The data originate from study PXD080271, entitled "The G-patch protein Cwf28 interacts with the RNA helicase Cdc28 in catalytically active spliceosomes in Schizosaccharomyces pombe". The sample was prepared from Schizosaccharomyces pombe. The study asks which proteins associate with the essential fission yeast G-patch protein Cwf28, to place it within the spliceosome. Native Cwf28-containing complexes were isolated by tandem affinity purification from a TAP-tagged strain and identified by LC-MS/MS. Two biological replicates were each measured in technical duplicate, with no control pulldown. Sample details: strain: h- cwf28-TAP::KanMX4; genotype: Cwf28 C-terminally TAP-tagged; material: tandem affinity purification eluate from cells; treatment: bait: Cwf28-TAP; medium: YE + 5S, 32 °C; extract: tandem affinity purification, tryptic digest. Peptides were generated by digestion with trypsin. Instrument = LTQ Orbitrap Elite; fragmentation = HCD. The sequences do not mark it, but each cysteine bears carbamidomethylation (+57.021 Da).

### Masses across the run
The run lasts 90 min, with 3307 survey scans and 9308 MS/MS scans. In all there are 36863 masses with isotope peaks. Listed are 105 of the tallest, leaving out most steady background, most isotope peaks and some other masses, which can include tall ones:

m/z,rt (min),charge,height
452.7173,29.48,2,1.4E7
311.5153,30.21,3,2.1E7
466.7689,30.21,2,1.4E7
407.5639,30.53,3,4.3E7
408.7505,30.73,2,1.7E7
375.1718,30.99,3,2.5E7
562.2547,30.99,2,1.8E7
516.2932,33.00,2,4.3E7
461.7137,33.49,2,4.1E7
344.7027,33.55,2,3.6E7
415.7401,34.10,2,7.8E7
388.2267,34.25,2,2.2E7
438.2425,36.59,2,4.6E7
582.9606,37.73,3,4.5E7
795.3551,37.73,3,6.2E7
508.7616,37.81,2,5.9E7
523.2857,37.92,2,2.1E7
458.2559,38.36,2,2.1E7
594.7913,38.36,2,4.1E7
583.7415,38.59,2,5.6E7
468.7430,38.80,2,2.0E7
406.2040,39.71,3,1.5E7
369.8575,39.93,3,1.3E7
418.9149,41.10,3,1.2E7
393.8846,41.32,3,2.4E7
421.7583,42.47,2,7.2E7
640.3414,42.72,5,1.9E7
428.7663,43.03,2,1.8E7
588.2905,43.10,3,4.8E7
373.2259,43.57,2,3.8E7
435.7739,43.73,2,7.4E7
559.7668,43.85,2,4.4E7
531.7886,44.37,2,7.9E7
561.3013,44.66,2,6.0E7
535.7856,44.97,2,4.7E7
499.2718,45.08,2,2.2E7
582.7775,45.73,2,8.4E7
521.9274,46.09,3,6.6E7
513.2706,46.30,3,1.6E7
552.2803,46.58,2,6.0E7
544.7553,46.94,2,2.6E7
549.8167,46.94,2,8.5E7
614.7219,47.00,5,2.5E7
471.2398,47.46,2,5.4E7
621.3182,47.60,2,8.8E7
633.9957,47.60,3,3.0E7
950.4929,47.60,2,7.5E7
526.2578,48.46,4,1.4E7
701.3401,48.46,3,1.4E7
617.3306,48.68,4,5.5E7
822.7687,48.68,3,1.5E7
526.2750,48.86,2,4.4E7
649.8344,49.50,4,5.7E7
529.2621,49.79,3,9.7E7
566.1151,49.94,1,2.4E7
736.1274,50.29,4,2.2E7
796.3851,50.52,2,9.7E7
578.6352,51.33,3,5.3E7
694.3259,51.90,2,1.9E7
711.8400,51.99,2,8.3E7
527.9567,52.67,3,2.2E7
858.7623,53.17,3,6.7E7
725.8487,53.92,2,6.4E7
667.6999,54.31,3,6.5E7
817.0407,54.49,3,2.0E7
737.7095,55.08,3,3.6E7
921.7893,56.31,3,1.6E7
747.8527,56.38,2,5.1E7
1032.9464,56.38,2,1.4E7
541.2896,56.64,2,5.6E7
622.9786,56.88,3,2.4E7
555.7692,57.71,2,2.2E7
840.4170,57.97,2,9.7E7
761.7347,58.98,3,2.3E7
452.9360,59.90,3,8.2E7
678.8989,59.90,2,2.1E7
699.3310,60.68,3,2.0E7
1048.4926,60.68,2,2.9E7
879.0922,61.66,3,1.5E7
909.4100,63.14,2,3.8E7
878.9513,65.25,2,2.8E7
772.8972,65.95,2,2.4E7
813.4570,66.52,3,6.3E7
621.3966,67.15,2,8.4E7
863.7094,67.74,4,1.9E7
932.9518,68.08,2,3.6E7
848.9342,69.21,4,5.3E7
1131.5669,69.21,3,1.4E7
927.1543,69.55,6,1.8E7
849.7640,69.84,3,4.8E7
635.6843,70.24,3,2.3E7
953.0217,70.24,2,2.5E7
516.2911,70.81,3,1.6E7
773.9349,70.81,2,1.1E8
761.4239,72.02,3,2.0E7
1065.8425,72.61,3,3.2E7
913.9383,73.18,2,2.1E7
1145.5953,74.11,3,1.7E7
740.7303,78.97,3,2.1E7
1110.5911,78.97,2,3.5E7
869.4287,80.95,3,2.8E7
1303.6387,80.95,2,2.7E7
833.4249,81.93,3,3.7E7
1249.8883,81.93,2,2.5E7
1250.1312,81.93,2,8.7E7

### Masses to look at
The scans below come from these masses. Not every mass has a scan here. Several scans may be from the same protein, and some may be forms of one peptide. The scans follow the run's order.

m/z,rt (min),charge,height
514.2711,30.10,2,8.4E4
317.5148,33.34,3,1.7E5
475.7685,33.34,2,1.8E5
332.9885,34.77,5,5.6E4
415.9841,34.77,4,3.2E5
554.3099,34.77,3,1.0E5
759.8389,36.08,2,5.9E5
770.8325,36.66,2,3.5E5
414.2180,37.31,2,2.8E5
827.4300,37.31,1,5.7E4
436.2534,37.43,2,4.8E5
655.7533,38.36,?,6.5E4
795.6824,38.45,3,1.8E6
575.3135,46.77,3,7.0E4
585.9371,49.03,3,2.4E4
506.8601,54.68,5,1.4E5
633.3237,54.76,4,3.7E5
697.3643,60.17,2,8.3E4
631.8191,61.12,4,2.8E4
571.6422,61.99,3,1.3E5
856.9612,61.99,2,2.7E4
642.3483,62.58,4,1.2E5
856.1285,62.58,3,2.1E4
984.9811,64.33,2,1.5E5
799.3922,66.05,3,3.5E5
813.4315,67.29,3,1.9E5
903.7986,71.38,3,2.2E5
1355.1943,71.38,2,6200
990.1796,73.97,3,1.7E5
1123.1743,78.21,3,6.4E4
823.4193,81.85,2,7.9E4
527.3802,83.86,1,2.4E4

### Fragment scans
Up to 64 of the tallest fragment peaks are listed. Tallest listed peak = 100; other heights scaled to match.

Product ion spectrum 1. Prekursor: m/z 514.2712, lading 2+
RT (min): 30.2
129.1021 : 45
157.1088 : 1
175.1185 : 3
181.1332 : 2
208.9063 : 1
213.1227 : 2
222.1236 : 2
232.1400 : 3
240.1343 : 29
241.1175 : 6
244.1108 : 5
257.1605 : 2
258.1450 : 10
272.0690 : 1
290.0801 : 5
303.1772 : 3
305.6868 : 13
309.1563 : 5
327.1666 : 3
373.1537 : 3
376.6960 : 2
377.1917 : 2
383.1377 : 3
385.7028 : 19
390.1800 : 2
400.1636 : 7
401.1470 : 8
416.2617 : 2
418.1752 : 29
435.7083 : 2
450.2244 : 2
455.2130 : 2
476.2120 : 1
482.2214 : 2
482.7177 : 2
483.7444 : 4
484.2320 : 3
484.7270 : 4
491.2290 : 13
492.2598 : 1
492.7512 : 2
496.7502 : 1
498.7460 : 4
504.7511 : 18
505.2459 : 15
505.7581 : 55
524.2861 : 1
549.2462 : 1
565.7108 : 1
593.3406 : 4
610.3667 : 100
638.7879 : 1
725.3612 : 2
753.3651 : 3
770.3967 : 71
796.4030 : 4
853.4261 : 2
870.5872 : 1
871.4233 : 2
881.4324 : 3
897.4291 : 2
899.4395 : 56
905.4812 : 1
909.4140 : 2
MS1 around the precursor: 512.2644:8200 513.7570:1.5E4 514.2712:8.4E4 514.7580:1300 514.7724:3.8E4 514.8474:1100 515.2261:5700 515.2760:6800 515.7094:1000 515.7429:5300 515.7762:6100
Peak annotations:
y6+: 610.3667
y7+: 770.3967
y8+: 899.4395
parent-NH3++: 505.7581
b2-H2O+: 240.1343
b3+: 418.1752
y7++: 385.7028
y6++: 305.6868
b2+: 258.1450
b3-NH3+: 401.1470
b3-H2O+: 400.1636
b2-NH3+: 241.1175
EC internal: 290.0801
y6-NH3+: 593.3406
b7+: 796.4030
y2+: 232.1400
y3+: 303.1772
y8-H2O+: 881.4324
y1+: 175.1185
y7-NH3+: 753.3651
y8++: 450.2244
y7-NH3++: 377.1917
y5++: 257.1605
a3+: 390.1800
b6+: 725.3612
b8+: 853.4261
y4+: 416.2617
y1-H2O+: 157.1088
EC-H2O internal: 272.0690
Match: KECPPLAGR (confident, 99%)
Source protein: Pre-mRNA-splicing factor prp12 (prp12, Q9UTT2)

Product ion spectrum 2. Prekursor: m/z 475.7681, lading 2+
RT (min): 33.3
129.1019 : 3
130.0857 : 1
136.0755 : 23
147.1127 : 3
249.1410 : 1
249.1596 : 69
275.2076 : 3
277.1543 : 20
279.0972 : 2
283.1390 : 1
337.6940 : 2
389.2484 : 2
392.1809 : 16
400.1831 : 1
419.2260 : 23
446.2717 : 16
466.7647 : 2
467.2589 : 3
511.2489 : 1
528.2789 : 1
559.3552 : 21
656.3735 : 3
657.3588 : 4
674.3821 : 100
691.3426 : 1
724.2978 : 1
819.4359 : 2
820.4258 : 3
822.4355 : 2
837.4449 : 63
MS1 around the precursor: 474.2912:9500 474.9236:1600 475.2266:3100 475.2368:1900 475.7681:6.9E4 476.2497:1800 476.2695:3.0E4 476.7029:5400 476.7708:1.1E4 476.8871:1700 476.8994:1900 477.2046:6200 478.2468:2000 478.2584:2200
Peak annotations:
y6+: 674.3821
a2+: 249.1596
y7+: 837.4449
y7++: 419.2260
immonium Y: 136.0755
y5+: 559.3552
b2+: 277.1543
b3+: 392.1809
y4+: 446.2717
y6-NH3+: 657.3588
y6-H2O+: 656.3735
y1+: 147.1127
parent-NH3++: 467.2589
y7-NH3+: 820.4258
y1-H2O+: 129.1019
y2+: 275.2076
y6++: 337.6940
parent-H2O++: 466.7647
y7-H2O+: 819.4359
YD internal: 279.0972
y3+: 389.2484
DLGN internal: 400.1831
y1-NH3+: 130.0857
Match: IYDLGNKK (confident, 99%)
Source protein: Pre-mRNA-splicing factor prp12 (prp12, Q9UTT2)

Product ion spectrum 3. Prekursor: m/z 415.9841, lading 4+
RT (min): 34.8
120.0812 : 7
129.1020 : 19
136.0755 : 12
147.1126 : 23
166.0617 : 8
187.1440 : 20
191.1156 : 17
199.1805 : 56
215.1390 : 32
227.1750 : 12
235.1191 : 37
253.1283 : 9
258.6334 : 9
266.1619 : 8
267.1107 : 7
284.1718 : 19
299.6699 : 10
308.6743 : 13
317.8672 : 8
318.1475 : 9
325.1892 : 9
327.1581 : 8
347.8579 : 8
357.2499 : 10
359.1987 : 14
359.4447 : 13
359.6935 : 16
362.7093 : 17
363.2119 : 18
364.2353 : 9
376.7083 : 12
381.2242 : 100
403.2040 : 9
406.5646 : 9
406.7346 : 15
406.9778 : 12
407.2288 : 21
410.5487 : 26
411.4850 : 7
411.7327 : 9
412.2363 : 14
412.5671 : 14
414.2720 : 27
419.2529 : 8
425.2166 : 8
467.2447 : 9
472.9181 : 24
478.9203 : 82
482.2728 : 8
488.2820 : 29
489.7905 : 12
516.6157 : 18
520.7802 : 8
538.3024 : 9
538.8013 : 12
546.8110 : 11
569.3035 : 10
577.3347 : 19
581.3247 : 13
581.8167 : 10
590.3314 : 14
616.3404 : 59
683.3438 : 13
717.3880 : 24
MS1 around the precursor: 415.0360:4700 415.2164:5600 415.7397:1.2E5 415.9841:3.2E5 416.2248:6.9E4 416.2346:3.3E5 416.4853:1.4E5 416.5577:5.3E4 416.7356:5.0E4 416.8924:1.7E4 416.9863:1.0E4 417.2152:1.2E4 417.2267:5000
Peak annotations:
y3+: 381.2242
y12+++: 478.9203
a2+: 199.1805
PH internal: 235.1191
y1+: 147.1126
y1-H2O+: 129.1020
y2+: 284.1718
y3-H2O+: 363.2119
y13+++: 516.6157
y3++: 191.1156
y12++++ isotope: 359.6935
b10++: 590.3314
y12++++: 359.4447
b10-H2O++: 581.3247
y6+: 683.3438
b9-NH3++ isotope: 538.8013
b2+: 227.1750
b8++: 489.7905
b9++: 546.8110
y5+: 569.3035
b10-NH3++: 581.8167
b9-NH3++: 538.3024
parent-NH3++++: 411.7327
b3+: 364.2353
y4+: 482.2728
y9++: 520.7802
y2-H2O+: 266.1619
parent-H2O++++: 411.4850
immonium F: 120.0812
HE internal: 267.1107
Match: LIHEKPFLNSTPHK (confident, 99%)
Source protein: Pre-mRNA-splicing factor prp12 (prp12, Q9UTT2)

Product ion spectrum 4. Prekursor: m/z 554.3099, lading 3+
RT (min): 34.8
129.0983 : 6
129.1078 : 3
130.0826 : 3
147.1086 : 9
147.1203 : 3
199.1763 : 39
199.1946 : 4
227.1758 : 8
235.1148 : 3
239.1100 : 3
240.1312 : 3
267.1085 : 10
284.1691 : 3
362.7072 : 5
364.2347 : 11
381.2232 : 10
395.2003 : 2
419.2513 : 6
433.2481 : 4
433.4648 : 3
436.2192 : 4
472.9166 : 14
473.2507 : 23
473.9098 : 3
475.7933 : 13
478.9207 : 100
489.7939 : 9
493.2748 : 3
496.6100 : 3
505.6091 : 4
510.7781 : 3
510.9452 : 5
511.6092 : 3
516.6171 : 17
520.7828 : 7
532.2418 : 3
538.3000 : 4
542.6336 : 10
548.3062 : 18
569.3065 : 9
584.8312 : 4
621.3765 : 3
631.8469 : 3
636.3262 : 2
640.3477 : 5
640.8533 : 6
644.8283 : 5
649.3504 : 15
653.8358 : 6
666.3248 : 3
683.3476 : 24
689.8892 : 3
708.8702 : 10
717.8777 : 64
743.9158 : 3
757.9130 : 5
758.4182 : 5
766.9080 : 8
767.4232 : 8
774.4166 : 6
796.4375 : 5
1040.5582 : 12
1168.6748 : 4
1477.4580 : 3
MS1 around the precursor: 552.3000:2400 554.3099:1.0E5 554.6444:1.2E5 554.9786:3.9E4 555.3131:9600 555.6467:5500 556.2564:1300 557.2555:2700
Same neutral mass as scan 3, at another charge and at about the same time. Shared peaks include scan 3's b8++, y2+, y3+, y5+, y6+, y9++, y12+++ and y13+++.
Peak annotations:
y12+++: 478.9207
y12++: 717.8777
y6+: 683.3476
parent-H2O+++: 548.3062
y13+++: 516.6171
y11++: 649.3504
y9+: 1040.5582
b3+: 364.2347
y12-H2O++: 708.8702
y3+: 381.2232
HE internal: 267.1085
y5+: 569.3065
b8++: 489.7939
b2+: 227.1758
y9++: 520.7828
y13++: 774.4166
b11++: 640.8533
b13++ isotope: 758.4182
b13++: 757.9130
y7+: 796.4375
y11-H2O++: 640.3477
b9-NH3++: 538.3000
b7++: 433.2481
y10++: 584.8312
b11-H2O++: 631.8469
b5+: 621.3765
y6-NH3+: 666.3248
b4+: 493.2748
y2+: 284.1691
Match: LIHEKPFLNSTPHK (confident, 99%)
Source protein: Pre-mRNA-splicing factor prp12 (prp12, Q9UTT2)

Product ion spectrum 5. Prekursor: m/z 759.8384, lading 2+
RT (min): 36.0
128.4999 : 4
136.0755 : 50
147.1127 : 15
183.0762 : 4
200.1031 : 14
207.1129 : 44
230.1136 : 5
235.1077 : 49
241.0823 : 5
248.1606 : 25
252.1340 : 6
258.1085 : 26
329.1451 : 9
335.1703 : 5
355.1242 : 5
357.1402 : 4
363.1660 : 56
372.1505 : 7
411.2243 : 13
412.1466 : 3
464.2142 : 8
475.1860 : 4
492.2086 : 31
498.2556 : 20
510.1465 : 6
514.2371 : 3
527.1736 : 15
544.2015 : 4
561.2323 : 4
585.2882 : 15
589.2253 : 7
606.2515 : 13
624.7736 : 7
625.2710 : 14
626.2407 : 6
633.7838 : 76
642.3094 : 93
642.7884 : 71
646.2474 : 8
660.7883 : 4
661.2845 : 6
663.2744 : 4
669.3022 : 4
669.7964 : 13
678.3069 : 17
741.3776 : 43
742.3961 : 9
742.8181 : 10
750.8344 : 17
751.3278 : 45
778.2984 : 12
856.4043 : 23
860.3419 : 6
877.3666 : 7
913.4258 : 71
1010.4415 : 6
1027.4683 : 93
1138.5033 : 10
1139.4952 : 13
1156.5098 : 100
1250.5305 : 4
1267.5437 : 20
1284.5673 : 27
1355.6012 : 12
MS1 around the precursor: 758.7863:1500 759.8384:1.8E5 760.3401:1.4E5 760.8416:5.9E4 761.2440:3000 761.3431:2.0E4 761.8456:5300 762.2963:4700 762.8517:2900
Peak annotations:
y11+: 1156.5098
y10+: 1027.4683
y6+: 642.3094
y12-H2O++: 633.7838
y9+: 913.4258
y12++: 642.7884
b3+: 363.1660
immonium Y: 136.0755
b2+: 235.1077
parent-NH3++: 751.3278
a2+: 207.1129
y7+: 741.3776
b4+: 492.2086
y12+: 1284.5673
QE internal: 258.1085
y2+: 248.1606
y8+: 856.4043
y4+: 498.2556
y12-NH3+: 1267.5437
parent-H2O++: 750.8344
y13++: 678.3069
y5+: 585.2882
y1+: 147.1127
AQ internal: 200.1031
b5+: 606.2515
y3+: 411.2243
y13-NH3++: 669.7964
b7+: 778.2984
y13+: 1355.6012
y11-H2O+: 1138.5033
AQE internal: 329.1451
a4+: 464.2142
b6-NH3+: 646.2474
QEN internal: 372.1505
b8+: 877.3666
b5-NH3+: 589.2253
y10-NH3+: 1010.4415
b8-NH3+: 860.3419
a3+: 335.1703
QE-CO internal: 230.1136
y13-H2O++: 669.3022
b4-NH3+: 475.1860
b6+: 663.2744
y10++: 514.2371
Match: YAQENGDVGSSYTK (confident, 99%)
Source protein: Pre-mRNA-splicing factor prp12 (prp12, Q9UTT2)

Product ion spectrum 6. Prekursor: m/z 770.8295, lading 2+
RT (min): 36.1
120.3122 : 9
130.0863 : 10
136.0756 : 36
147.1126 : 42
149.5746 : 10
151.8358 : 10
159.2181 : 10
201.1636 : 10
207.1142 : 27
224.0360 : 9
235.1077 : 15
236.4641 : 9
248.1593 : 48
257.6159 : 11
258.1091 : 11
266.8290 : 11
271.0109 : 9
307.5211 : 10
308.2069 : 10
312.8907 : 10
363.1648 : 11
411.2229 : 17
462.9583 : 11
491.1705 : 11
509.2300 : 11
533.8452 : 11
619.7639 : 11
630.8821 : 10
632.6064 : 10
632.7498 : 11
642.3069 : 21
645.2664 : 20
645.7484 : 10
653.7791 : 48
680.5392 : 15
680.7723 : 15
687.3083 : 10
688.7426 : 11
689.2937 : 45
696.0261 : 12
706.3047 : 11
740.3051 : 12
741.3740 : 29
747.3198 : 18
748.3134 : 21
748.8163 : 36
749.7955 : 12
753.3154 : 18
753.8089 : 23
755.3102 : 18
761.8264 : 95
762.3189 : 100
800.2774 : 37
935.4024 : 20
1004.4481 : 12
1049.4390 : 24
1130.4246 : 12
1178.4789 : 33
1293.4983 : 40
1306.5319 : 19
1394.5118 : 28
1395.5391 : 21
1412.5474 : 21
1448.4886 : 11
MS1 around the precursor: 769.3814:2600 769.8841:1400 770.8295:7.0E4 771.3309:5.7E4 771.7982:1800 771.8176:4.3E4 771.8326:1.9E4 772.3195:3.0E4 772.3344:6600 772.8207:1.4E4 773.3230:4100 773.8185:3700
Compared with scan 5, this peptide measures about 21.98 Da heavier. Shared peaks include scan 5's b2+, b3+, y1+, y2+, y3+, y6+ and y7+. Shifted by that mass: that scan's b7+ to 800.2774, y9+ to 935.4024, y10+ to 1049.4390, y11+ to 1178.4789, y12+ to 1306.5319.
Peak annotations:
parent-NH3++: 762.3189
parent-H2O++: 761.8264
y12++: 653.7791
y2+: 248.1593
y13++: 689.2937
y1+: 147.1126
b12+: 1293.4983
b7+: 800.2774
immonium Y: 136.0756
y11+: 1178.4789
y7+: 741.3740
a2+: 207.1142
y10+: 1049.4390
y6+: 642.3069
y9+: 935.4024
b6-H2O+: 645.2664
y12+: 1306.5319
y3+: 411.2229
b2+: 235.1077
y13-NH3++: 680.7723
b11+: 1130.4246
b3+: 363.1648
QE internal: 258.1091
y1-NH3+: 130.0863
Match: YAQENGDVGSSYTK + a sodium ion in place of a proton (+21.982 Da) (site open) (probable, 90%)
Source protein: Pre-mRNA-splicing factor prp12 (prp12, Q9UTT2)

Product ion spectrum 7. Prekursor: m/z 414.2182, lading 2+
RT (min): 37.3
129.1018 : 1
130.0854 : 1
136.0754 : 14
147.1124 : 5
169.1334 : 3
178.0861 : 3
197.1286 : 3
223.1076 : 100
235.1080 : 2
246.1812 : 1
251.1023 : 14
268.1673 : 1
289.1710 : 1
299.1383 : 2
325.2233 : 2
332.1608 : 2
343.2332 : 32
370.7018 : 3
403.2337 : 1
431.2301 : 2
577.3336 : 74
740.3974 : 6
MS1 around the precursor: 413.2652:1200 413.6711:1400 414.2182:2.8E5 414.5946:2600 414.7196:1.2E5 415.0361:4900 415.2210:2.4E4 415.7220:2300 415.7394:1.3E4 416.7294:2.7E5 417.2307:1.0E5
Peak annotations:
a2+: 223.1076
y5+: 577.3336
y3+: 343.2332
immonium Y: 136.0754
b2+: 251.1023
y6+: 740.3974
y1+: 147.1124
y6++: 370.7018
PV internal: 197.1286
PV-CO internal: 169.1334
YAP internal: 332.1608
YAPV internal: 431.2301
y3-H2O+: 325.2233
YA internal: 235.1080
y2+: 246.1812
y1-NH3+: 130.0854
y5++: 289.1710
APV internal: 268.1673
y1-H2O+: 129.1018
Match: SYYAPVK (confident, 99%)
Source protein: Pre-mRNA-splicing factor prp12 (prp12, Q9UTT2)

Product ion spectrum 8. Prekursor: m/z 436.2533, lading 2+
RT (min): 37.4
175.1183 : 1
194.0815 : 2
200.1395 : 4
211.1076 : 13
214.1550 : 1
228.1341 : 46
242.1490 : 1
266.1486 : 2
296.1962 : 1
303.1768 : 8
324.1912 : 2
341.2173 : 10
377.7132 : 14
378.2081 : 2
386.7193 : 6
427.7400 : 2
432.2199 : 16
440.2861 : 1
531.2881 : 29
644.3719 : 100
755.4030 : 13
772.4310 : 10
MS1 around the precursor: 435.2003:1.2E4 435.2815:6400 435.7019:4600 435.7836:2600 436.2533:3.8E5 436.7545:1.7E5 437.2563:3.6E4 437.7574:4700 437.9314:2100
Peak annotations:
y6+: 644.3719
b2+: 228.1341
y5+: 531.2881
y4+: 432.2199
y7-H2O++: 377.7132
y7-NH3+: 755.4030
b2-NH3+: 211.1076
b3+: 341.2173
y7+: 772.4310
y3+: 303.1768
y7++: 386.7193
a2+: 200.1395
b3-NH3+: 324.1912
parent-NH3++: 427.7400
y7-NH3++: 378.2081
y5++: 266.1486
y1+: 175.1183
QL-CO internal: 214.1550
b4+: 440.2861
QL internal: 242.1490
Match: VQLVEGAR (confident, 99%)
Source protein: Pre-mRNA-splicing factor prp12 (prp12, Q9UTT2)

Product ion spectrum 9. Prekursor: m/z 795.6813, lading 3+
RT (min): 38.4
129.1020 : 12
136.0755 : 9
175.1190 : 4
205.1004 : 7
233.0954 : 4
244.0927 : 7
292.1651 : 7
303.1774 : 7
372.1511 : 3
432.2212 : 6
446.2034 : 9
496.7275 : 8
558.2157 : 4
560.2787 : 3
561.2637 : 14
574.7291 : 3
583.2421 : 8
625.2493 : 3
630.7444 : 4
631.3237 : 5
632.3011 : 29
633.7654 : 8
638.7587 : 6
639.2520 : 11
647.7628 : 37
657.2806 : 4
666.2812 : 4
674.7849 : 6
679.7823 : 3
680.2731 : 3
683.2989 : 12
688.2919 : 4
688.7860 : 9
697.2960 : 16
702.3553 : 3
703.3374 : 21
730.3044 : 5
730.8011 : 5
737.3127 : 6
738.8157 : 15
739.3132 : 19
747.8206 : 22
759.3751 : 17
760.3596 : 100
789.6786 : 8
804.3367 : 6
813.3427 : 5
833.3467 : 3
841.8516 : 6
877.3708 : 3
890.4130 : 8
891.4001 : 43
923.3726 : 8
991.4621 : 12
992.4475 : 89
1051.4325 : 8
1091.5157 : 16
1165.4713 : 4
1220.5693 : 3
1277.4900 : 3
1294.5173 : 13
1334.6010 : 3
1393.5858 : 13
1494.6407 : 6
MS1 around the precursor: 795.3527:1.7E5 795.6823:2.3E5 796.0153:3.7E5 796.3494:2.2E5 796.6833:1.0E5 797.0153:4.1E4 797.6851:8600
Peak annotations: no assignments
Match: no confident match
Several fragments fit a peptide of similar m/z: YKDSNEGEQNEVTMGAAEQQR (3+, m/z 795.35): y1+ 175.1190, b2+ 292.1651, y2+ 303.1774, y4+ 560.2787, y6+ 702.3553, b6+ 737.3127, y7+ 759.3751, y8+ 890.4130, b8+ 923.3726, y9+ 991.4621, b9+ 1051.4325, b10+ 1165.4713, b11+ 1294.5173, b12+ 1393.5858, b13+ 1494.6407

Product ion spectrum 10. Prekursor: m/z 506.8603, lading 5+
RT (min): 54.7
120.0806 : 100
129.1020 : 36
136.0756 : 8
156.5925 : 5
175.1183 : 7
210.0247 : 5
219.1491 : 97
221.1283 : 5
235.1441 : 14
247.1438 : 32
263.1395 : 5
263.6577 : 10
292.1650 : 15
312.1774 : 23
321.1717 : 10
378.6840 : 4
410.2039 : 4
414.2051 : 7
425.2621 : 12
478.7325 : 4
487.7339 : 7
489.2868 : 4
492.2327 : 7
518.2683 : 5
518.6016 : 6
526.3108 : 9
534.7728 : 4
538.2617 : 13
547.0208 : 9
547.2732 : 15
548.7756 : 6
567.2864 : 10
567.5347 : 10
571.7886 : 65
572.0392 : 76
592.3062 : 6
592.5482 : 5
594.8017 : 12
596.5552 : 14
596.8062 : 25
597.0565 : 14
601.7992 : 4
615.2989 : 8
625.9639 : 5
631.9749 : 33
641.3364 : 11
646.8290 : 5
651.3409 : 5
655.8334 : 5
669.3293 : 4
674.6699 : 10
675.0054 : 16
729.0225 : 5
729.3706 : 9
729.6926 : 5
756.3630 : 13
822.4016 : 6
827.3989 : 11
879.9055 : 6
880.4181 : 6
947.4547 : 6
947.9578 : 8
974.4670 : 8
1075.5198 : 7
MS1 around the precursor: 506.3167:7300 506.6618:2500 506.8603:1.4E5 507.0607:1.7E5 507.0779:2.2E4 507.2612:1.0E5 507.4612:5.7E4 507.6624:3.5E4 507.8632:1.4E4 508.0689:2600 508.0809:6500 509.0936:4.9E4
Peak annotations:
immonium F: 120.0806
a2+: 219.1491
y16+++: 631.9749
b2+: 247.1438
y2+: 312.1774
y17+++ isotope: 675.0054
YK internal: 292.1650
VY-CO internal: 235.1441
y6+: 756.3630
y9++: 538.2617
y3+: 425.2621
y10++: 594.8017
y7+: 827.3989
y5+: 641.3364
y5++: 321.1717
y4++: 263.6577
y17+++: 674.6699
y4+: 526.3108
y8+: 974.4670
y16++ isotope: 947.9578
b10++: 615.2989
immonium Y: 136.0756
y1+: 175.1183
y7++: 414.2051
y8++: 487.7339
y9+: 1075.5198
b15+++: 592.3062
y13+++ isotope: 518.6016
y16++: 947.4547
y13+++: 518.2683
y11++: 651.3409
VY internal: 263.1395
y2++: 156.5925
y18+++: 729.0225
y6++: 378.6840
y8-H2O++: 478.7325
Match: FVVYKPEDNHLLTFADDTIHR (confident, 99%)
Source protein: Pre-mRNA-splicing factor prp12 (prp12, Q9UTT2)

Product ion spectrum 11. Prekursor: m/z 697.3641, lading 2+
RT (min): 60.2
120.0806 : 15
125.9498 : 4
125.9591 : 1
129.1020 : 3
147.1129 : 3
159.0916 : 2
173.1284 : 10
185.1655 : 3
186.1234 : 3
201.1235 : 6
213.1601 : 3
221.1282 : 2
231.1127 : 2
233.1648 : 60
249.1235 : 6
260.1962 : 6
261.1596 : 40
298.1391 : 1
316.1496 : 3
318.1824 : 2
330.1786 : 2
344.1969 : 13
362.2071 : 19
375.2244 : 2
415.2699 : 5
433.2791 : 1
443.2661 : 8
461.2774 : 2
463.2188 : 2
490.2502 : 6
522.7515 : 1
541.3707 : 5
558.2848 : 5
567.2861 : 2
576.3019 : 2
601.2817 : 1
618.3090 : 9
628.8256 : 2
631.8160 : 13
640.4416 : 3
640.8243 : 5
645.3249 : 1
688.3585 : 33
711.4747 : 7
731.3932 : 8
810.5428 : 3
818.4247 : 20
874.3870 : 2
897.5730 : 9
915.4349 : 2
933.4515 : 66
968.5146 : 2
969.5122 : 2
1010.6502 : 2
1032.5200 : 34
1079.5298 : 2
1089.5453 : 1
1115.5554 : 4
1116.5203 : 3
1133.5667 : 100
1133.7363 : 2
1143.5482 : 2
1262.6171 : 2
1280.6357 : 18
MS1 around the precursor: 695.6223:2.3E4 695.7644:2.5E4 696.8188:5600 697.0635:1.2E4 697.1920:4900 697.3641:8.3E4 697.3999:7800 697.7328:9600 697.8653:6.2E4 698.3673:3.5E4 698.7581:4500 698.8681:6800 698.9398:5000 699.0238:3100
Peak annotations:
y10+: 1133.5667
y8+: 933.4515
a2+: 233.1648
b2+: 261.1596
y9+: 1032.5200
parent-H2O++: 688.3585
y7+: 818.4247
b3+: 362.2071
y11+: 1280.6357
immonium F: 120.0806
b3-H2O+: 344.1969
y11-H2O++: 631.8160
TV-CO internal: 173.1284
y5+: 618.3090
y6+: 731.3932
b4-H2O+: 443.2661
y2+: 260.1962
TV internal: 201.1235
y4+: 490.2502
FT internal: 249.1235
y11++: 640.8243
y10-H2O+: 1115.5554
y1+: 147.1129
b10-H2O+: 1116.5203
y1-H2O+: 129.1020
TVD internal: 316.1496
y10++: 567.2861
y8-H2O+: 915.4349
FT-CO internal: 221.1282
FTVD internal: 463.2188
y11-H2O+: 1262.6171
y3+: 375.2244
b5+: 576.3019
b4+: 461.2774
FT-H2O internal: 231.1127
y5-NH3+: 601.2817
a4+: 433.2791
TVD-H2O internal: 298.1391
b6-H2O+: 645.3249
Match: IFTVDSLQDDLK (confident, 99%)
Source protein: Pre-mRNA-splicing factor prp12 (prp12, Q9UTT2)

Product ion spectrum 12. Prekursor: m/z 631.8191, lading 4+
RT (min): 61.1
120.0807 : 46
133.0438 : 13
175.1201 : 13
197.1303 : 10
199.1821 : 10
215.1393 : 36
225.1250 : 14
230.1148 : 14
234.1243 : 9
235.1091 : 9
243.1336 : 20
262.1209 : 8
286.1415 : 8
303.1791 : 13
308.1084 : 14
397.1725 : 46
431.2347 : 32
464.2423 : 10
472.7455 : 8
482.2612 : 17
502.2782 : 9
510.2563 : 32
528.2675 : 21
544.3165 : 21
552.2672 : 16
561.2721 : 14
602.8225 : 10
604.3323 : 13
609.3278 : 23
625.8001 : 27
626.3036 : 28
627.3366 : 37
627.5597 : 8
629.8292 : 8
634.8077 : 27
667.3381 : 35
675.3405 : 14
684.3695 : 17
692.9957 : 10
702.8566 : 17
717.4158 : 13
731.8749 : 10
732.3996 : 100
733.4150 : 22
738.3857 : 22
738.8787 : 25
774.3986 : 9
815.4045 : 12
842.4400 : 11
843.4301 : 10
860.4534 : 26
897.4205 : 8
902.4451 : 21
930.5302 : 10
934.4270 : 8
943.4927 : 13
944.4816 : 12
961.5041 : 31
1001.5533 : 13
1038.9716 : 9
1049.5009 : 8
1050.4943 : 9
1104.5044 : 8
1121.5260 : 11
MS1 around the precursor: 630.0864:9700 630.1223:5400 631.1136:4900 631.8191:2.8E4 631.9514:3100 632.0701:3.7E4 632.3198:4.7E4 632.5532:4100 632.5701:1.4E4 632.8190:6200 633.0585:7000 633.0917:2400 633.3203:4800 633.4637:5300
Peak annotations:
immonium F: 120.0807
b12++: 667.3381
b14++: 738.3857
y8+: 902.4451
y6+: 684.3695
b13++: 702.8566
y10-NH3++: 552.2672
y7+: 815.4045
b11++: 602.8225
y9+: 1049.5009
parent-NH3++++: 627.5597
Match: KIIHESPLGDNEAAFSMTAAFFK (probable, 90%)
Source protein: Pre-mRNA-splicing factor prp12 (prp12, Q9UTT2)

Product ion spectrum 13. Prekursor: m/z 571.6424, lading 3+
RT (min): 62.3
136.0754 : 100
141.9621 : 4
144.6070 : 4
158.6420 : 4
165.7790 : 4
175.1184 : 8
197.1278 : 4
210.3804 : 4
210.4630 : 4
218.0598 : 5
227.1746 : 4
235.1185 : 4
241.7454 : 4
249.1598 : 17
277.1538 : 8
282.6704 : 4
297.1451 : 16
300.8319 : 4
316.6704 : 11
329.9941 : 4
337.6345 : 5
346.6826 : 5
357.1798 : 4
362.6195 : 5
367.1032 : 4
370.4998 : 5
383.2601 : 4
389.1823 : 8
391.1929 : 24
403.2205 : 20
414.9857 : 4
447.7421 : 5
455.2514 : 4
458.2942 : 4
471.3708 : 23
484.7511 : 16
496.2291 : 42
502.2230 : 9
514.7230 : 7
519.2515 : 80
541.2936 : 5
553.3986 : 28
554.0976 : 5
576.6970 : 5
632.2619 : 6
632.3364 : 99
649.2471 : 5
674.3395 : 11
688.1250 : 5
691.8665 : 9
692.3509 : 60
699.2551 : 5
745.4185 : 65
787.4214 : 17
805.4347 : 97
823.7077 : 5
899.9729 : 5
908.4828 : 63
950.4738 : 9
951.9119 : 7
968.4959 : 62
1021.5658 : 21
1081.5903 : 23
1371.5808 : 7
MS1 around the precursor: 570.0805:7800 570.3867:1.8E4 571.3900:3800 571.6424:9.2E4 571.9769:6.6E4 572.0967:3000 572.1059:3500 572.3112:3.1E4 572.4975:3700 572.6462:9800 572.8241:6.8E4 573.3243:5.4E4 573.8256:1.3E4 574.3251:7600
Peak annotations:
immonium Y: 136.0754
y5+: 632.3364
b7+: 805.4347
y4+: 519.2515
y6+: 745.4185
y7+: 908.4828
b8+: 968.4959
b6+: 692.3509
b4+: 496.2291
y3+: 391.1929
b9+: 1081.5903
y8+: 1021.5658
b7++: 403.2205
LY-CO internal: 249.1598
b7-H2O+: 787.4214
b5++: 297.1451
b8++: 484.7511
y5++: 316.6704
b6-H2O+: 674.3395
y4-NH3+: 502.2230
y1+: 175.1184
LY internal: 277.1538
b9++: 541.2936
b6++: 346.6826
PV internal: 197.1278
IL internal: 227.1746
b2+: 235.1185
Match: HPNFPVLYILQSER (confident, 99%)
Source protein: Pre-mRNA-splicing factor prp12 (prp12, Q9UTT2)

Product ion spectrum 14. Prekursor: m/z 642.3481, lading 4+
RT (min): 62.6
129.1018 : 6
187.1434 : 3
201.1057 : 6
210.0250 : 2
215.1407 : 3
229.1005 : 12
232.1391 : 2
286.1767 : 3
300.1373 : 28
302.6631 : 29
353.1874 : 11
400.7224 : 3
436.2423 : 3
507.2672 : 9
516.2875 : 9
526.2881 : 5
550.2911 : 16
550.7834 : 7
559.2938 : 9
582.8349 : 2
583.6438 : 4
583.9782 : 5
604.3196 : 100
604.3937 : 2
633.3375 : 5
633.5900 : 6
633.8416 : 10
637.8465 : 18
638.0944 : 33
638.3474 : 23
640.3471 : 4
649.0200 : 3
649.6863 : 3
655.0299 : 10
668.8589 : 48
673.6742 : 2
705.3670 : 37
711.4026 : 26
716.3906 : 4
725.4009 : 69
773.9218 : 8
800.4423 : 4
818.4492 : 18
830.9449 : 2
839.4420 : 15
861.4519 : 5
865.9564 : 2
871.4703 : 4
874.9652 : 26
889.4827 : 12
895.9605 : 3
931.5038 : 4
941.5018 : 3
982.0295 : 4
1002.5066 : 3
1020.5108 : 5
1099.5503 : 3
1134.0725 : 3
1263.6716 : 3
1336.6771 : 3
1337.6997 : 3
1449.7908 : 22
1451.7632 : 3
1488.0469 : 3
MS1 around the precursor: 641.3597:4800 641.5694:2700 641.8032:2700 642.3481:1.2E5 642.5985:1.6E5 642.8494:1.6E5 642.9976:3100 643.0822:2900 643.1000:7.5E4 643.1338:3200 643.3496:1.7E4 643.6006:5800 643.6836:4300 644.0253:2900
Peak annotations:
y5+: 604.3196
b13++: 725.4009
b12++: 668.8589
y6+: 705.3670
parent-NH3++++: 638.0944
y5++: 302.6631
PMA internal: 300.1373
b16++: 874.9652
parent-NH3++++ isotope: 638.3474
b13+: 1449.7908
y7+: 818.4492
parent-H2O++++: 637.8465
y10-H2O++: 550.2911
b15++: 839.4420
y8+: 889.4827
PM internal: 229.1005
y6++: 353.1874
b18+++: 655.0299
b14+++: 516.2875
y4+: 507.2672
y10++: 559.2938
b14++: 773.9218
y10-NH3++: 550.7834
PM-CO internal: 201.1057
b9++: 526.2881
b16+++ isotope: 583.9782
b11++: 640.3471
y8-H2O+: 871.4703
b17++: 931.5038
y7-H2O+: 800.4423
b13-H2O++: 716.3906
b18++: 982.0295
b16+++: 583.6438
LT-CO internal: 187.1434
y8-H2O++: 436.2423
y7-H2O++: 400.7224
y9-H2O+: 1002.5066
ALT internal: 286.1767
LT internal: 215.1407
y2+: 232.1391
b16-H2O++: 865.9564
b10++: 582.8349
Match: KLELISHTEIDGIPMALTPFQGR (confident, 99%)
Source protein: Pre-mRNA-splicing factor prp12 (prp12, Q9UTT2)

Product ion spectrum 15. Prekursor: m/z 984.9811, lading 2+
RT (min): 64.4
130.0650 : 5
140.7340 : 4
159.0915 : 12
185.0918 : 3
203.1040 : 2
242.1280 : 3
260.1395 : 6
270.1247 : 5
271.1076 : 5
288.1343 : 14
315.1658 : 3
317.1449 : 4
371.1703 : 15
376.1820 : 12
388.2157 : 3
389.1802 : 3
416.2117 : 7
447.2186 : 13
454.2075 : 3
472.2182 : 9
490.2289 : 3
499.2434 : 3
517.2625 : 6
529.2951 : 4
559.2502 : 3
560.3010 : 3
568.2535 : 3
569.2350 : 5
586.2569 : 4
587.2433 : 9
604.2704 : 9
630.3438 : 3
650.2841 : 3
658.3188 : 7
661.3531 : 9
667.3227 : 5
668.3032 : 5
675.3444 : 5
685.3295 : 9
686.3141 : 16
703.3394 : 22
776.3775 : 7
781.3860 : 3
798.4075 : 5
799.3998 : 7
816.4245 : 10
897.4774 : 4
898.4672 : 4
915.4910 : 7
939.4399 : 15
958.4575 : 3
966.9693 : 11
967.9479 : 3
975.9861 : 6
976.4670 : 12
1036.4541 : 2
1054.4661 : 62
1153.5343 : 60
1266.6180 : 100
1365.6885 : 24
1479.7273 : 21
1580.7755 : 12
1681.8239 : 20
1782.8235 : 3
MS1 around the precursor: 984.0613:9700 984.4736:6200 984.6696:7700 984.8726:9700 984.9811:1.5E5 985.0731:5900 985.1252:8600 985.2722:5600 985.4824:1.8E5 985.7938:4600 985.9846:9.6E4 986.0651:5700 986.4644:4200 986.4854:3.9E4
Peak annotations:
y12+: 1266.6180
y10+: 1054.4661
y11+: 1153.5343
y13+: 1365.6885
b6+: 703.3394
y14+: 1479.7273
y16+: 1681.8239
b6-NH3+: 686.3141
b3-H2O+: 371.1703
y9+: 939.4399
b2+: 288.1343
y5+: 447.2186
immonium W: 159.0915
parent-NH3++: 976.4670
y15+: 1580.7755
y4+: 376.1820
b7+: 816.4245
b6-H2O+: 685.3295
b4-H2O+: 472.2182
b5-NH3+: 587.2433
y7+: 661.3531
b5+: 604.2704
y8+: 776.3775
TTNV internal: 416.2117
b8+: 915.4910
b7-NH3+: 799.3998
a2+: 260.1395
b2-H2O+: 270.1247
b7-H2O+: 798.4075
a6+: 675.3444
b5-H2O+: 586.2569
b8-NH3+: 898.4672
b8-H2O+: 897.4774
TTN internal: 317.1449
TNV internal: 315.1658
TT-H2O internal: 185.0918
y6+: 560.3010
b4+: 490.2289
b3+: 389.1802
TT internal: 203.1040
y10-H2O+: 1036.4541
Match: WTTTNVLVDYDTLAGGDK (confident, 99%)
Source protein: Pre-mRNA-splicing factor prp12 (prp12, Q9UTT2)

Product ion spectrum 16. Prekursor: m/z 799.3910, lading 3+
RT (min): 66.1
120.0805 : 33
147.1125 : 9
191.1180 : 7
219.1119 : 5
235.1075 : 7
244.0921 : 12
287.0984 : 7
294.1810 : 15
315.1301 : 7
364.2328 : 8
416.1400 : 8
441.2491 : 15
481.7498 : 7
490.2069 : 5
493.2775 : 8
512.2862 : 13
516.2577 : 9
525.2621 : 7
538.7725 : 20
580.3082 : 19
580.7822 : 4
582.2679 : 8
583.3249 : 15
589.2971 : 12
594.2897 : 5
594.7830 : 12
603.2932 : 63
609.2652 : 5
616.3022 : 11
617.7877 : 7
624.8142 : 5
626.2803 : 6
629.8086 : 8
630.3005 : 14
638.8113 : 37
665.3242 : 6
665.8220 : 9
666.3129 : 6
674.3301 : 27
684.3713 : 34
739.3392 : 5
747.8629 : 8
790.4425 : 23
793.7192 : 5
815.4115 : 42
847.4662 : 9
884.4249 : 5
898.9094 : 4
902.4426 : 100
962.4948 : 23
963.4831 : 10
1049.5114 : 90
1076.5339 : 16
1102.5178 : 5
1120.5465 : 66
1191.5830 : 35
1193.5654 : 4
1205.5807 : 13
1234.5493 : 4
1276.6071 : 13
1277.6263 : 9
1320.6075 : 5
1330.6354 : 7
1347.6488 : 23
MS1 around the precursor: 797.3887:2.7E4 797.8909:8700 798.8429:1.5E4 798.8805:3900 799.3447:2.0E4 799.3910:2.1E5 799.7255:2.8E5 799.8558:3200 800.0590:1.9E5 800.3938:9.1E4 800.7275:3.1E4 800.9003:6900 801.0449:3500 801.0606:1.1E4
Relative to scan 12, this peptide measures about 128.10 Da lighter. Shared peaks include scan 12's y6+, y7+, y8+ and y9+. Shifted by that mass, divided by the ion's charge: that scan's b11++ to 538.7725 (b10++ here), b12++ to 603.2932 (b11++ here), b13++ to 638.8113 (b12++ here), b14++ to 674.3301 (b13++ here).
Peak annotations:
y8+: 902.4426
y9+: 1049.5114
y10+: 1120.5465
b11++: 603.2932
y7+: 815.4115
b12++: 638.8113
y11+: 1191.5830
y6+: 684.3713
immonium F: 120.0805
b13++: 674.3301
b9+: 962.4948
b13+: 1347.6488
b7+: 790.4425
b10++: 538.7725
b5+: 580.3082
b10+: 1076.5339
y3+: 441.2491
y2+: 294.1810
y5+: 583.3249
b12-NH3++: 630.3005
b12+: 1276.6071
y4+: 512.2862
b11+: 1205.5807
NE internal: 244.0921
b11-NH3++: 594.7830
b13-NH3++: 665.8220
y1+: 147.1125
y9-H2O++: 516.2577
b8+: 847.4662
b3+: 364.2328
GDNE internal: 416.1400
b4+: 493.2775
b12-H2O++: 629.8086
b14++: 747.8629
y9++: 525.2621
AF-CO internal: 191.1180
NEA internal: 315.1301
b9++: 481.7498
GDN internal: 287.0984
FS internal: 235.1075
b13-NH3+: 1330.6354
PLGDNE internal: 626.2803
b13-H2O++: 665.3242
b11-H2O++: 594.2897
AF internal: 219.1119
y8-H2O+: 884.4249
parent-NH3+++: 793.7192
b17-NH3++: 898.9094
Match: IIHESPLGDNEAAFSMTAAFFK (confident, 99%)
Source protein: Pre-mRNA-splicing factor prp12 (prp12, Q9UTT2)

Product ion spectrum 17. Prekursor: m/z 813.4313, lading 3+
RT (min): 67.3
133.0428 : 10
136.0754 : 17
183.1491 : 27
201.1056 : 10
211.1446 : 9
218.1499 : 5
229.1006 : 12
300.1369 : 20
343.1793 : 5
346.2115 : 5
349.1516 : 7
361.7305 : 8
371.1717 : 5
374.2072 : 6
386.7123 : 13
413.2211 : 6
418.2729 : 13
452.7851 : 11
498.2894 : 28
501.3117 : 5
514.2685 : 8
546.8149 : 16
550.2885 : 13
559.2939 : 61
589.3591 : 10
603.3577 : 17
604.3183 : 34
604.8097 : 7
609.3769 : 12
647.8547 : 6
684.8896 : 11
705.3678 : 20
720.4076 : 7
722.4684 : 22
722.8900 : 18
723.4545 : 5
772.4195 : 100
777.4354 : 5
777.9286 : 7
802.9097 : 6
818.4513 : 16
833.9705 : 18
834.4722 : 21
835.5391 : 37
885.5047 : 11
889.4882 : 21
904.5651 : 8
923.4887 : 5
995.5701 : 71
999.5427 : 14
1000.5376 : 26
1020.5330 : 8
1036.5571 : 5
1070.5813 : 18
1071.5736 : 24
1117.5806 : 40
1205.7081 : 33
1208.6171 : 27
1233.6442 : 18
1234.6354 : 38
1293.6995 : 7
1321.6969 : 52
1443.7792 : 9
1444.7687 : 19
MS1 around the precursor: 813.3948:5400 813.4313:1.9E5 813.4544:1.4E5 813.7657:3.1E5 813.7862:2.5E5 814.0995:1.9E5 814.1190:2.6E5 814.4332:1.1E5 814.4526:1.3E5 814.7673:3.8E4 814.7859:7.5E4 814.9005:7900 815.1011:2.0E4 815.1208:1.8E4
Against scan 14, the neutral mass is about 128.09 Da lighter. Recurring here: scan 14's y5+, y6+, y7+, y8+ and y10++. Shifted by that mass, divided by the ion's charge: scan 14's b12++ to 604.8097 (b11++ here), b13+ to 1321.6969 (b12+ here).
Peak annotations:
y10++: 559.2939
b12+: 1321.6969
y10+: 1117.5806
y5+: 604.3183
b11+: 1208.6171
y8+: 889.4882
PMA internal: 300.1369
y6+: 705.3678
y7+: 818.4513
y10-H2O++: 550.2885
y9+: 1020.5330
PMALT internal: 514.2685
b11++: 604.8097
a12+: 1293.6995
IPMA internal: 413.2211
b8+: 923.4887
b9+: 1036.5571
Match: LELISHTEIDGIPMALTPFQGR (probable, 90%)
Source protein: Pre-mRNA-splicing factor prp12 (prp12, Q9UTT2)
Probable second peptide in the scan: RIPEIILCPIYANLPSELQAK (3+, m/z 813.45): y2+ 218.1499, y7+ 772.4195, b7+ 835.5391, y8+ 885.5047, b8+ 995.5701, y9+ 999.5427, y10+ 1070.5813, b10+ 1205.7081, y11+ 1233.6442, y13+ 1443.7792

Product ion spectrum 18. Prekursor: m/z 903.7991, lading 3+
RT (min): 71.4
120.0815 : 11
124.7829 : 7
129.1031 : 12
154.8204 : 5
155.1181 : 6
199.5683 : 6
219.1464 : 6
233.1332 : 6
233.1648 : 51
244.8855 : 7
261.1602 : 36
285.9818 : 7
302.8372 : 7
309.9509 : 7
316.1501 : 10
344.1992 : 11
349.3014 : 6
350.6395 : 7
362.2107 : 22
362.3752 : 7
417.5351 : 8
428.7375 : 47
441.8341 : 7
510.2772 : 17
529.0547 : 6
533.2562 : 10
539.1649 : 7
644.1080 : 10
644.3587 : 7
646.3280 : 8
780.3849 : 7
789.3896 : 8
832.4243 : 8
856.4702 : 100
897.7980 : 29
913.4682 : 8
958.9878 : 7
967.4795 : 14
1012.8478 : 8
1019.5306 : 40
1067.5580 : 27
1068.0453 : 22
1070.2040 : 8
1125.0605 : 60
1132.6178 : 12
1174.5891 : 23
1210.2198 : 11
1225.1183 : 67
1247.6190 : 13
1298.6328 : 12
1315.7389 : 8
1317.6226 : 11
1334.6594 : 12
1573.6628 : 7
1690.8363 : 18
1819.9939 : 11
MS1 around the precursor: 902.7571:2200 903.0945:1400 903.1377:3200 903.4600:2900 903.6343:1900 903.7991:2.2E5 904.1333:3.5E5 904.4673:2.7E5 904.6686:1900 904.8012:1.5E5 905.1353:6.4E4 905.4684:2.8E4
Against scan 11, this peptide measures about 1315.66 Da heavier. Shared peaks include that scan's b2+ and b3+. Shifted by that mass, divided by the ion's charge: that scan's y10++ to 1225.1183 (y21++ here), y11++ to 1298.6328 (y22++ here).
Peak annotations:
y7+: 856.4702
y21++: 1225.1183
y19++: 1125.0605
a2+: 233.1648
y7++: 428.7375
y8+: 1019.5306
b2+: 261.1602
parent-H2O+++: 897.7980
y18++: 1067.5580
y20++: 1174.5891
b3+: 362.2107
b15+: 1690.8363
y8++: 510.2772
y16++: 967.4795
b11+: 1247.6190
y11+: 1334.6594
y22++: 1298.6328
y9+: 1132.6178
immonium F: 120.0815
b3-H2O+: 344.1992
TVD internal: 316.1501
y4+: 533.2562
b14++: 789.3896
y5+: 646.3280
b14-H2O++: 780.3849
y16-NH3++: 958.9878
Match: IFTVDSLQDDLKSDIYPLICTPR (confident, 99%)
Source protein: Pre-mRNA-splicing factor prp12 (prp12, Q9UTT2)

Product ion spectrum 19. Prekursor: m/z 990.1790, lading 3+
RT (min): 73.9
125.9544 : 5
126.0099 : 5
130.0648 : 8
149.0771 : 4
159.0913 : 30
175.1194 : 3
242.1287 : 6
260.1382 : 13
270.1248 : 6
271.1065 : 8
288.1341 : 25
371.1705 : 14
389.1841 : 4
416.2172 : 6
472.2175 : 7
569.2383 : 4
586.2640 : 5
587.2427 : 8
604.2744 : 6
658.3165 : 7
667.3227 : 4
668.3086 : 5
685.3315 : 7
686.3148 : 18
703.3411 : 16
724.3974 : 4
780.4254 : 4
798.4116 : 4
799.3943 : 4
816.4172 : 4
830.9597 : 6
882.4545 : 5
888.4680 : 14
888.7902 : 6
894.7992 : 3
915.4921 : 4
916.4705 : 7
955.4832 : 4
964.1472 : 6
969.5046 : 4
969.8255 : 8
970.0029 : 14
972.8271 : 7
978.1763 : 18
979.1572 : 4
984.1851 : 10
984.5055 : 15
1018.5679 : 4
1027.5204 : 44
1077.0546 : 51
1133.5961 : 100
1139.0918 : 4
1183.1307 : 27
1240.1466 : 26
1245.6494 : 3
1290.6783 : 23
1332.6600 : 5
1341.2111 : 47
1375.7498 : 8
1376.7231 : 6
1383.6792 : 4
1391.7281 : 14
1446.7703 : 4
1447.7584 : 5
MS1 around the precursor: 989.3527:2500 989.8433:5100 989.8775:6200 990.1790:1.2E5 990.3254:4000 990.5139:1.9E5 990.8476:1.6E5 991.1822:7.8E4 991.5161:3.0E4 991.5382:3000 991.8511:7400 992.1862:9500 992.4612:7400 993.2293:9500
Compared with scan 15, the neutral mass is about 999.57 Da heavier. The peaks in common include scan 15's b2+, b3+, b5+, b6+, b7+ and b8+. Shifted by that mass: that scan's y4+ to 1375.7498 (y12+ here), y5+ to 1446.7703 (y13+ here).
Peak annotations:
y20++: 1133.5961
y19++: 1077.0546
y24++: 1341.2111
y18++: 1027.5204
immonium W: 159.0913
y21++: 1183.1307
y22++: 1240.1466
b2+: 288.1341
y23++: 1290.6783
b6-NH3+: 686.3148
b6+: 703.3411
parent-NH3+++: 984.5055
b3-H2O+: 371.1705
y17++: 970.0029
y25++: 1391.7281
y16++: 888.4680
a2+: 260.1382
parent-H2O+++: 984.1851
b5-NH3+: 587.2427
y12+: 1375.7498
b6-H2O+: 685.3315
b4-H2O+: 472.2175
y15++: 830.9597
TTNV internal: 416.2172
b2-H2O+: 270.1248
b5+: 604.2744
b24-NH3++: 1332.6600
b5-H2O+: 586.2640
y14++: 780.4254
b7+: 816.4172
b7-NH3+: 799.3943
b7-H2O+: 798.4116
y8+: 1018.5679
b3+: 389.1841
y13+: 1446.7703
b8+: 915.4921
y1+: 175.1194
Match: WTTTNVLVDYDTLAGGDKFGNIWLLR (confident, 99%)
Source protein: Pre-mRNA-splicing factor prp12 (prp12, Q9UTT2)

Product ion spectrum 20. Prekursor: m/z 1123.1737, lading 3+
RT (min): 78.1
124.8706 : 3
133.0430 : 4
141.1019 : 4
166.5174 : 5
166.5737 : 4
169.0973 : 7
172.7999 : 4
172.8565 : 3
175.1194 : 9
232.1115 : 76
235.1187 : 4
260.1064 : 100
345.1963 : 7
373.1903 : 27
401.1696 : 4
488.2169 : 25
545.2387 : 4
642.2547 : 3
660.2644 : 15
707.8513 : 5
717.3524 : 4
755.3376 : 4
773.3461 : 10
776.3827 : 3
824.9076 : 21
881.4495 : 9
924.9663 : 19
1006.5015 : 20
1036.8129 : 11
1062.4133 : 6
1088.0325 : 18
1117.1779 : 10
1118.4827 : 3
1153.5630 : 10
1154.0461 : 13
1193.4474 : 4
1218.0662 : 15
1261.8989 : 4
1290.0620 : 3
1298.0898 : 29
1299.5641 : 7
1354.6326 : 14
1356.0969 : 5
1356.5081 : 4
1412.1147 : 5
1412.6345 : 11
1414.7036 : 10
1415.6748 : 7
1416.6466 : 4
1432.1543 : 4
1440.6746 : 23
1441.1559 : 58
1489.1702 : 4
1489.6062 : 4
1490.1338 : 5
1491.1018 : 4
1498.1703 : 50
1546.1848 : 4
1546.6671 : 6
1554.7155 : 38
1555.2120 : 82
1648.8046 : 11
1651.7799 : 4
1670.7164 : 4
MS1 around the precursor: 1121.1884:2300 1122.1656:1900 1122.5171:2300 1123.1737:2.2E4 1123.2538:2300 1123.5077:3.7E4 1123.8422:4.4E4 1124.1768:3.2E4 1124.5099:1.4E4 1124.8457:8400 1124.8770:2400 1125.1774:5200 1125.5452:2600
Peak annotations:
b2+: 260.1064
y26++ isotope: 1555.2120
a2+: 232.1115
y25++: 1498.1703
y26++: 1554.7155
y21++: 1298.0898
b3+: 373.1903
b4+: 488.2169
y24++: 1440.6746
y14++: 824.9076
y17++: 1006.5015
y16++: 924.9663
y18++: 1088.0325
y20++: 1218.0662
b6+: 660.2644
y22++: 1354.6326
y14+: 1648.8046
y26+++: 1036.8129
b7+: 773.3461
y12+: 1414.7036
y19++: 1153.5630
parent-H2O+++: 1117.1779
y15++: 881.4495
y1+: 175.1194
a3+: 345.1963
b9+: 1062.4133
y12++: 707.8513
a1+: 133.0430
b10+: 1193.4474
b7-H2O+: 755.3376
y6+: 717.3524
b11+: 1356.5081
PH internal: 235.1187
y24-NH3++: 1432.1543
y26-NH3++: 1546.1848
y25-H2O++: 1489.1702
IDGD internal: 401.1696
b5+: 545.2387
b6-H2O+: 642.2547
y13++: 776.3827
Match: CVIDGDLCEMYYSLPHPVQEMIANELDR (confident, 99%)
Source protein: Pre-mRNA-splicing factor prp12 (prp12, Q9UTT2)

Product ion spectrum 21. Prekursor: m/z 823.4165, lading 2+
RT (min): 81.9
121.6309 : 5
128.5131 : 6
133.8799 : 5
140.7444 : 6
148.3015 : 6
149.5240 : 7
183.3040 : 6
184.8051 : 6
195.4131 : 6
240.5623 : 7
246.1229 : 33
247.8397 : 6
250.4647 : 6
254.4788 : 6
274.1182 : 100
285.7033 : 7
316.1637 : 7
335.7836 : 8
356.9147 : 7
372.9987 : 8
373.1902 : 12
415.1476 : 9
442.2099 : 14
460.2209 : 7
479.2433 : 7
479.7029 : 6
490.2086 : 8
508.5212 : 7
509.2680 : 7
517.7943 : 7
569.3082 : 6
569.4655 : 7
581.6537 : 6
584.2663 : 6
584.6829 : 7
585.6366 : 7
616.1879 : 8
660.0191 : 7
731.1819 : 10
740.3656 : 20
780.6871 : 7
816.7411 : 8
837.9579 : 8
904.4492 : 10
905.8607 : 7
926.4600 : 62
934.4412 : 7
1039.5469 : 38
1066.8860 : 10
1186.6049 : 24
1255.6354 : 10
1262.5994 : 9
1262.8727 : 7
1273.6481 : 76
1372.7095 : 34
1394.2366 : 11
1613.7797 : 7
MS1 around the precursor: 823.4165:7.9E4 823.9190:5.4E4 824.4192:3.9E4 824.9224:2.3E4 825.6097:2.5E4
Peak annotations:
b2+: 274.1182
y11+: 1273.6481
y8+: 926.4600
y9+: 1039.5469
y12+: 1372.7095
a2+: 246.1229
y10+: 1186.6049
y6+: 740.3656
b4-H2O+: 442.2099
b3+: 373.1902
y11-H2O+: 1255.6354
b4+: 460.2209
Match: SWVSFISVFDMISK (probable, 90%)
Source protein: Pre-mRNA-splicing factor prp12 (prp12, Q9UTT2)

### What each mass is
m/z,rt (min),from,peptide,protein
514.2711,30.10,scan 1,KECPPLAGR,prp12
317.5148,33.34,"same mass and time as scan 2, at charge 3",IYDLGNKK,prp12
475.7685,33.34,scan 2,IYDLGNKK,prp12
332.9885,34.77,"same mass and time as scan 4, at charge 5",LIHEKPFLNSTPHK,prp12
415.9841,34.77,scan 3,LIHEKPFLNSTPHK,prp12
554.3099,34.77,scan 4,LIHEKPFLNSTPHK,prp12
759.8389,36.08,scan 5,YAQENGDVGSSYTK,prp12
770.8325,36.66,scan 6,YAQENGDVGSSYTK with a sodium ion in place of a proton (+21.982 Da); the site is not settled,prp12
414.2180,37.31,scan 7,SYYAPVK,prp12
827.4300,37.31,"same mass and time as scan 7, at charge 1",SYYAPVK,prp12
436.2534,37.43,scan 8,VQLVEGAR,prp12
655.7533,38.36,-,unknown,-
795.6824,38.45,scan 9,unknown,-
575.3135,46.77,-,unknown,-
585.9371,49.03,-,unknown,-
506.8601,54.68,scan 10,FVVYKPEDNHLLTFADDTIHR,prp12
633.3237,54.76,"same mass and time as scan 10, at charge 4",FVVYKPEDNHLLTFADDTIHR,prp12
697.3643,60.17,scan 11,IFTVDSLQDDLK,prp12
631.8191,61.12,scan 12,KIIHESPLGDNEAAFSMTAAFFK,prp12
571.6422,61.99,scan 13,HPNFPVLYILQSER,prp12
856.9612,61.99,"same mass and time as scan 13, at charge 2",HPNFPVLYILQSER,prp12
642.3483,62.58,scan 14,KLELISHTEIDGIPMALTPFQGR,prp12
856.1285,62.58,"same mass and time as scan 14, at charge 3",KLELISHTEIDGIPMALTPFQGR,prp12
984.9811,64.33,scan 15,WTTTNVLVDYDTLAGGDK,prp12
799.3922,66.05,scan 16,IIHESPLGDNEAAFSMTAAFFK,prp12
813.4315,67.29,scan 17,LELISHTEIDGIPMALTPFQGR,prp12
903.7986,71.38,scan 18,IFTVDSLQDDLKSDIYPLICTPR,prp12
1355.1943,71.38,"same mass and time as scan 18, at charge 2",IFTVDSLQDDLKSDIYPLICTPR,prp12
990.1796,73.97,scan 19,WTTTNVLVDYDTLAGGDKFGNIWLLR,prp12
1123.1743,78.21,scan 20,CVIDGDLCEMYYSLPHPVQEMIANELDR,prp12
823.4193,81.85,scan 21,SWVSFISVFDMISK,prp12
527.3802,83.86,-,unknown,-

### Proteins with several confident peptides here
- Scans 1, 2, 3, 4, 5, 6, 7, 8, 10, 11, 12, 13, 14, 15, 16, 17, 18, 19, 20 and 21: 18 peptides of Pre-mRNA-splicing factor prp12 (prp12, Q9UTT2). These scans cover residues 782-804, 809-822, 829-842, 852-888, 926-948, 959-966, 1001-1047, 1065-1078, 1097-1104, 1140-1148 and 1155-1189 of its 1206 residues.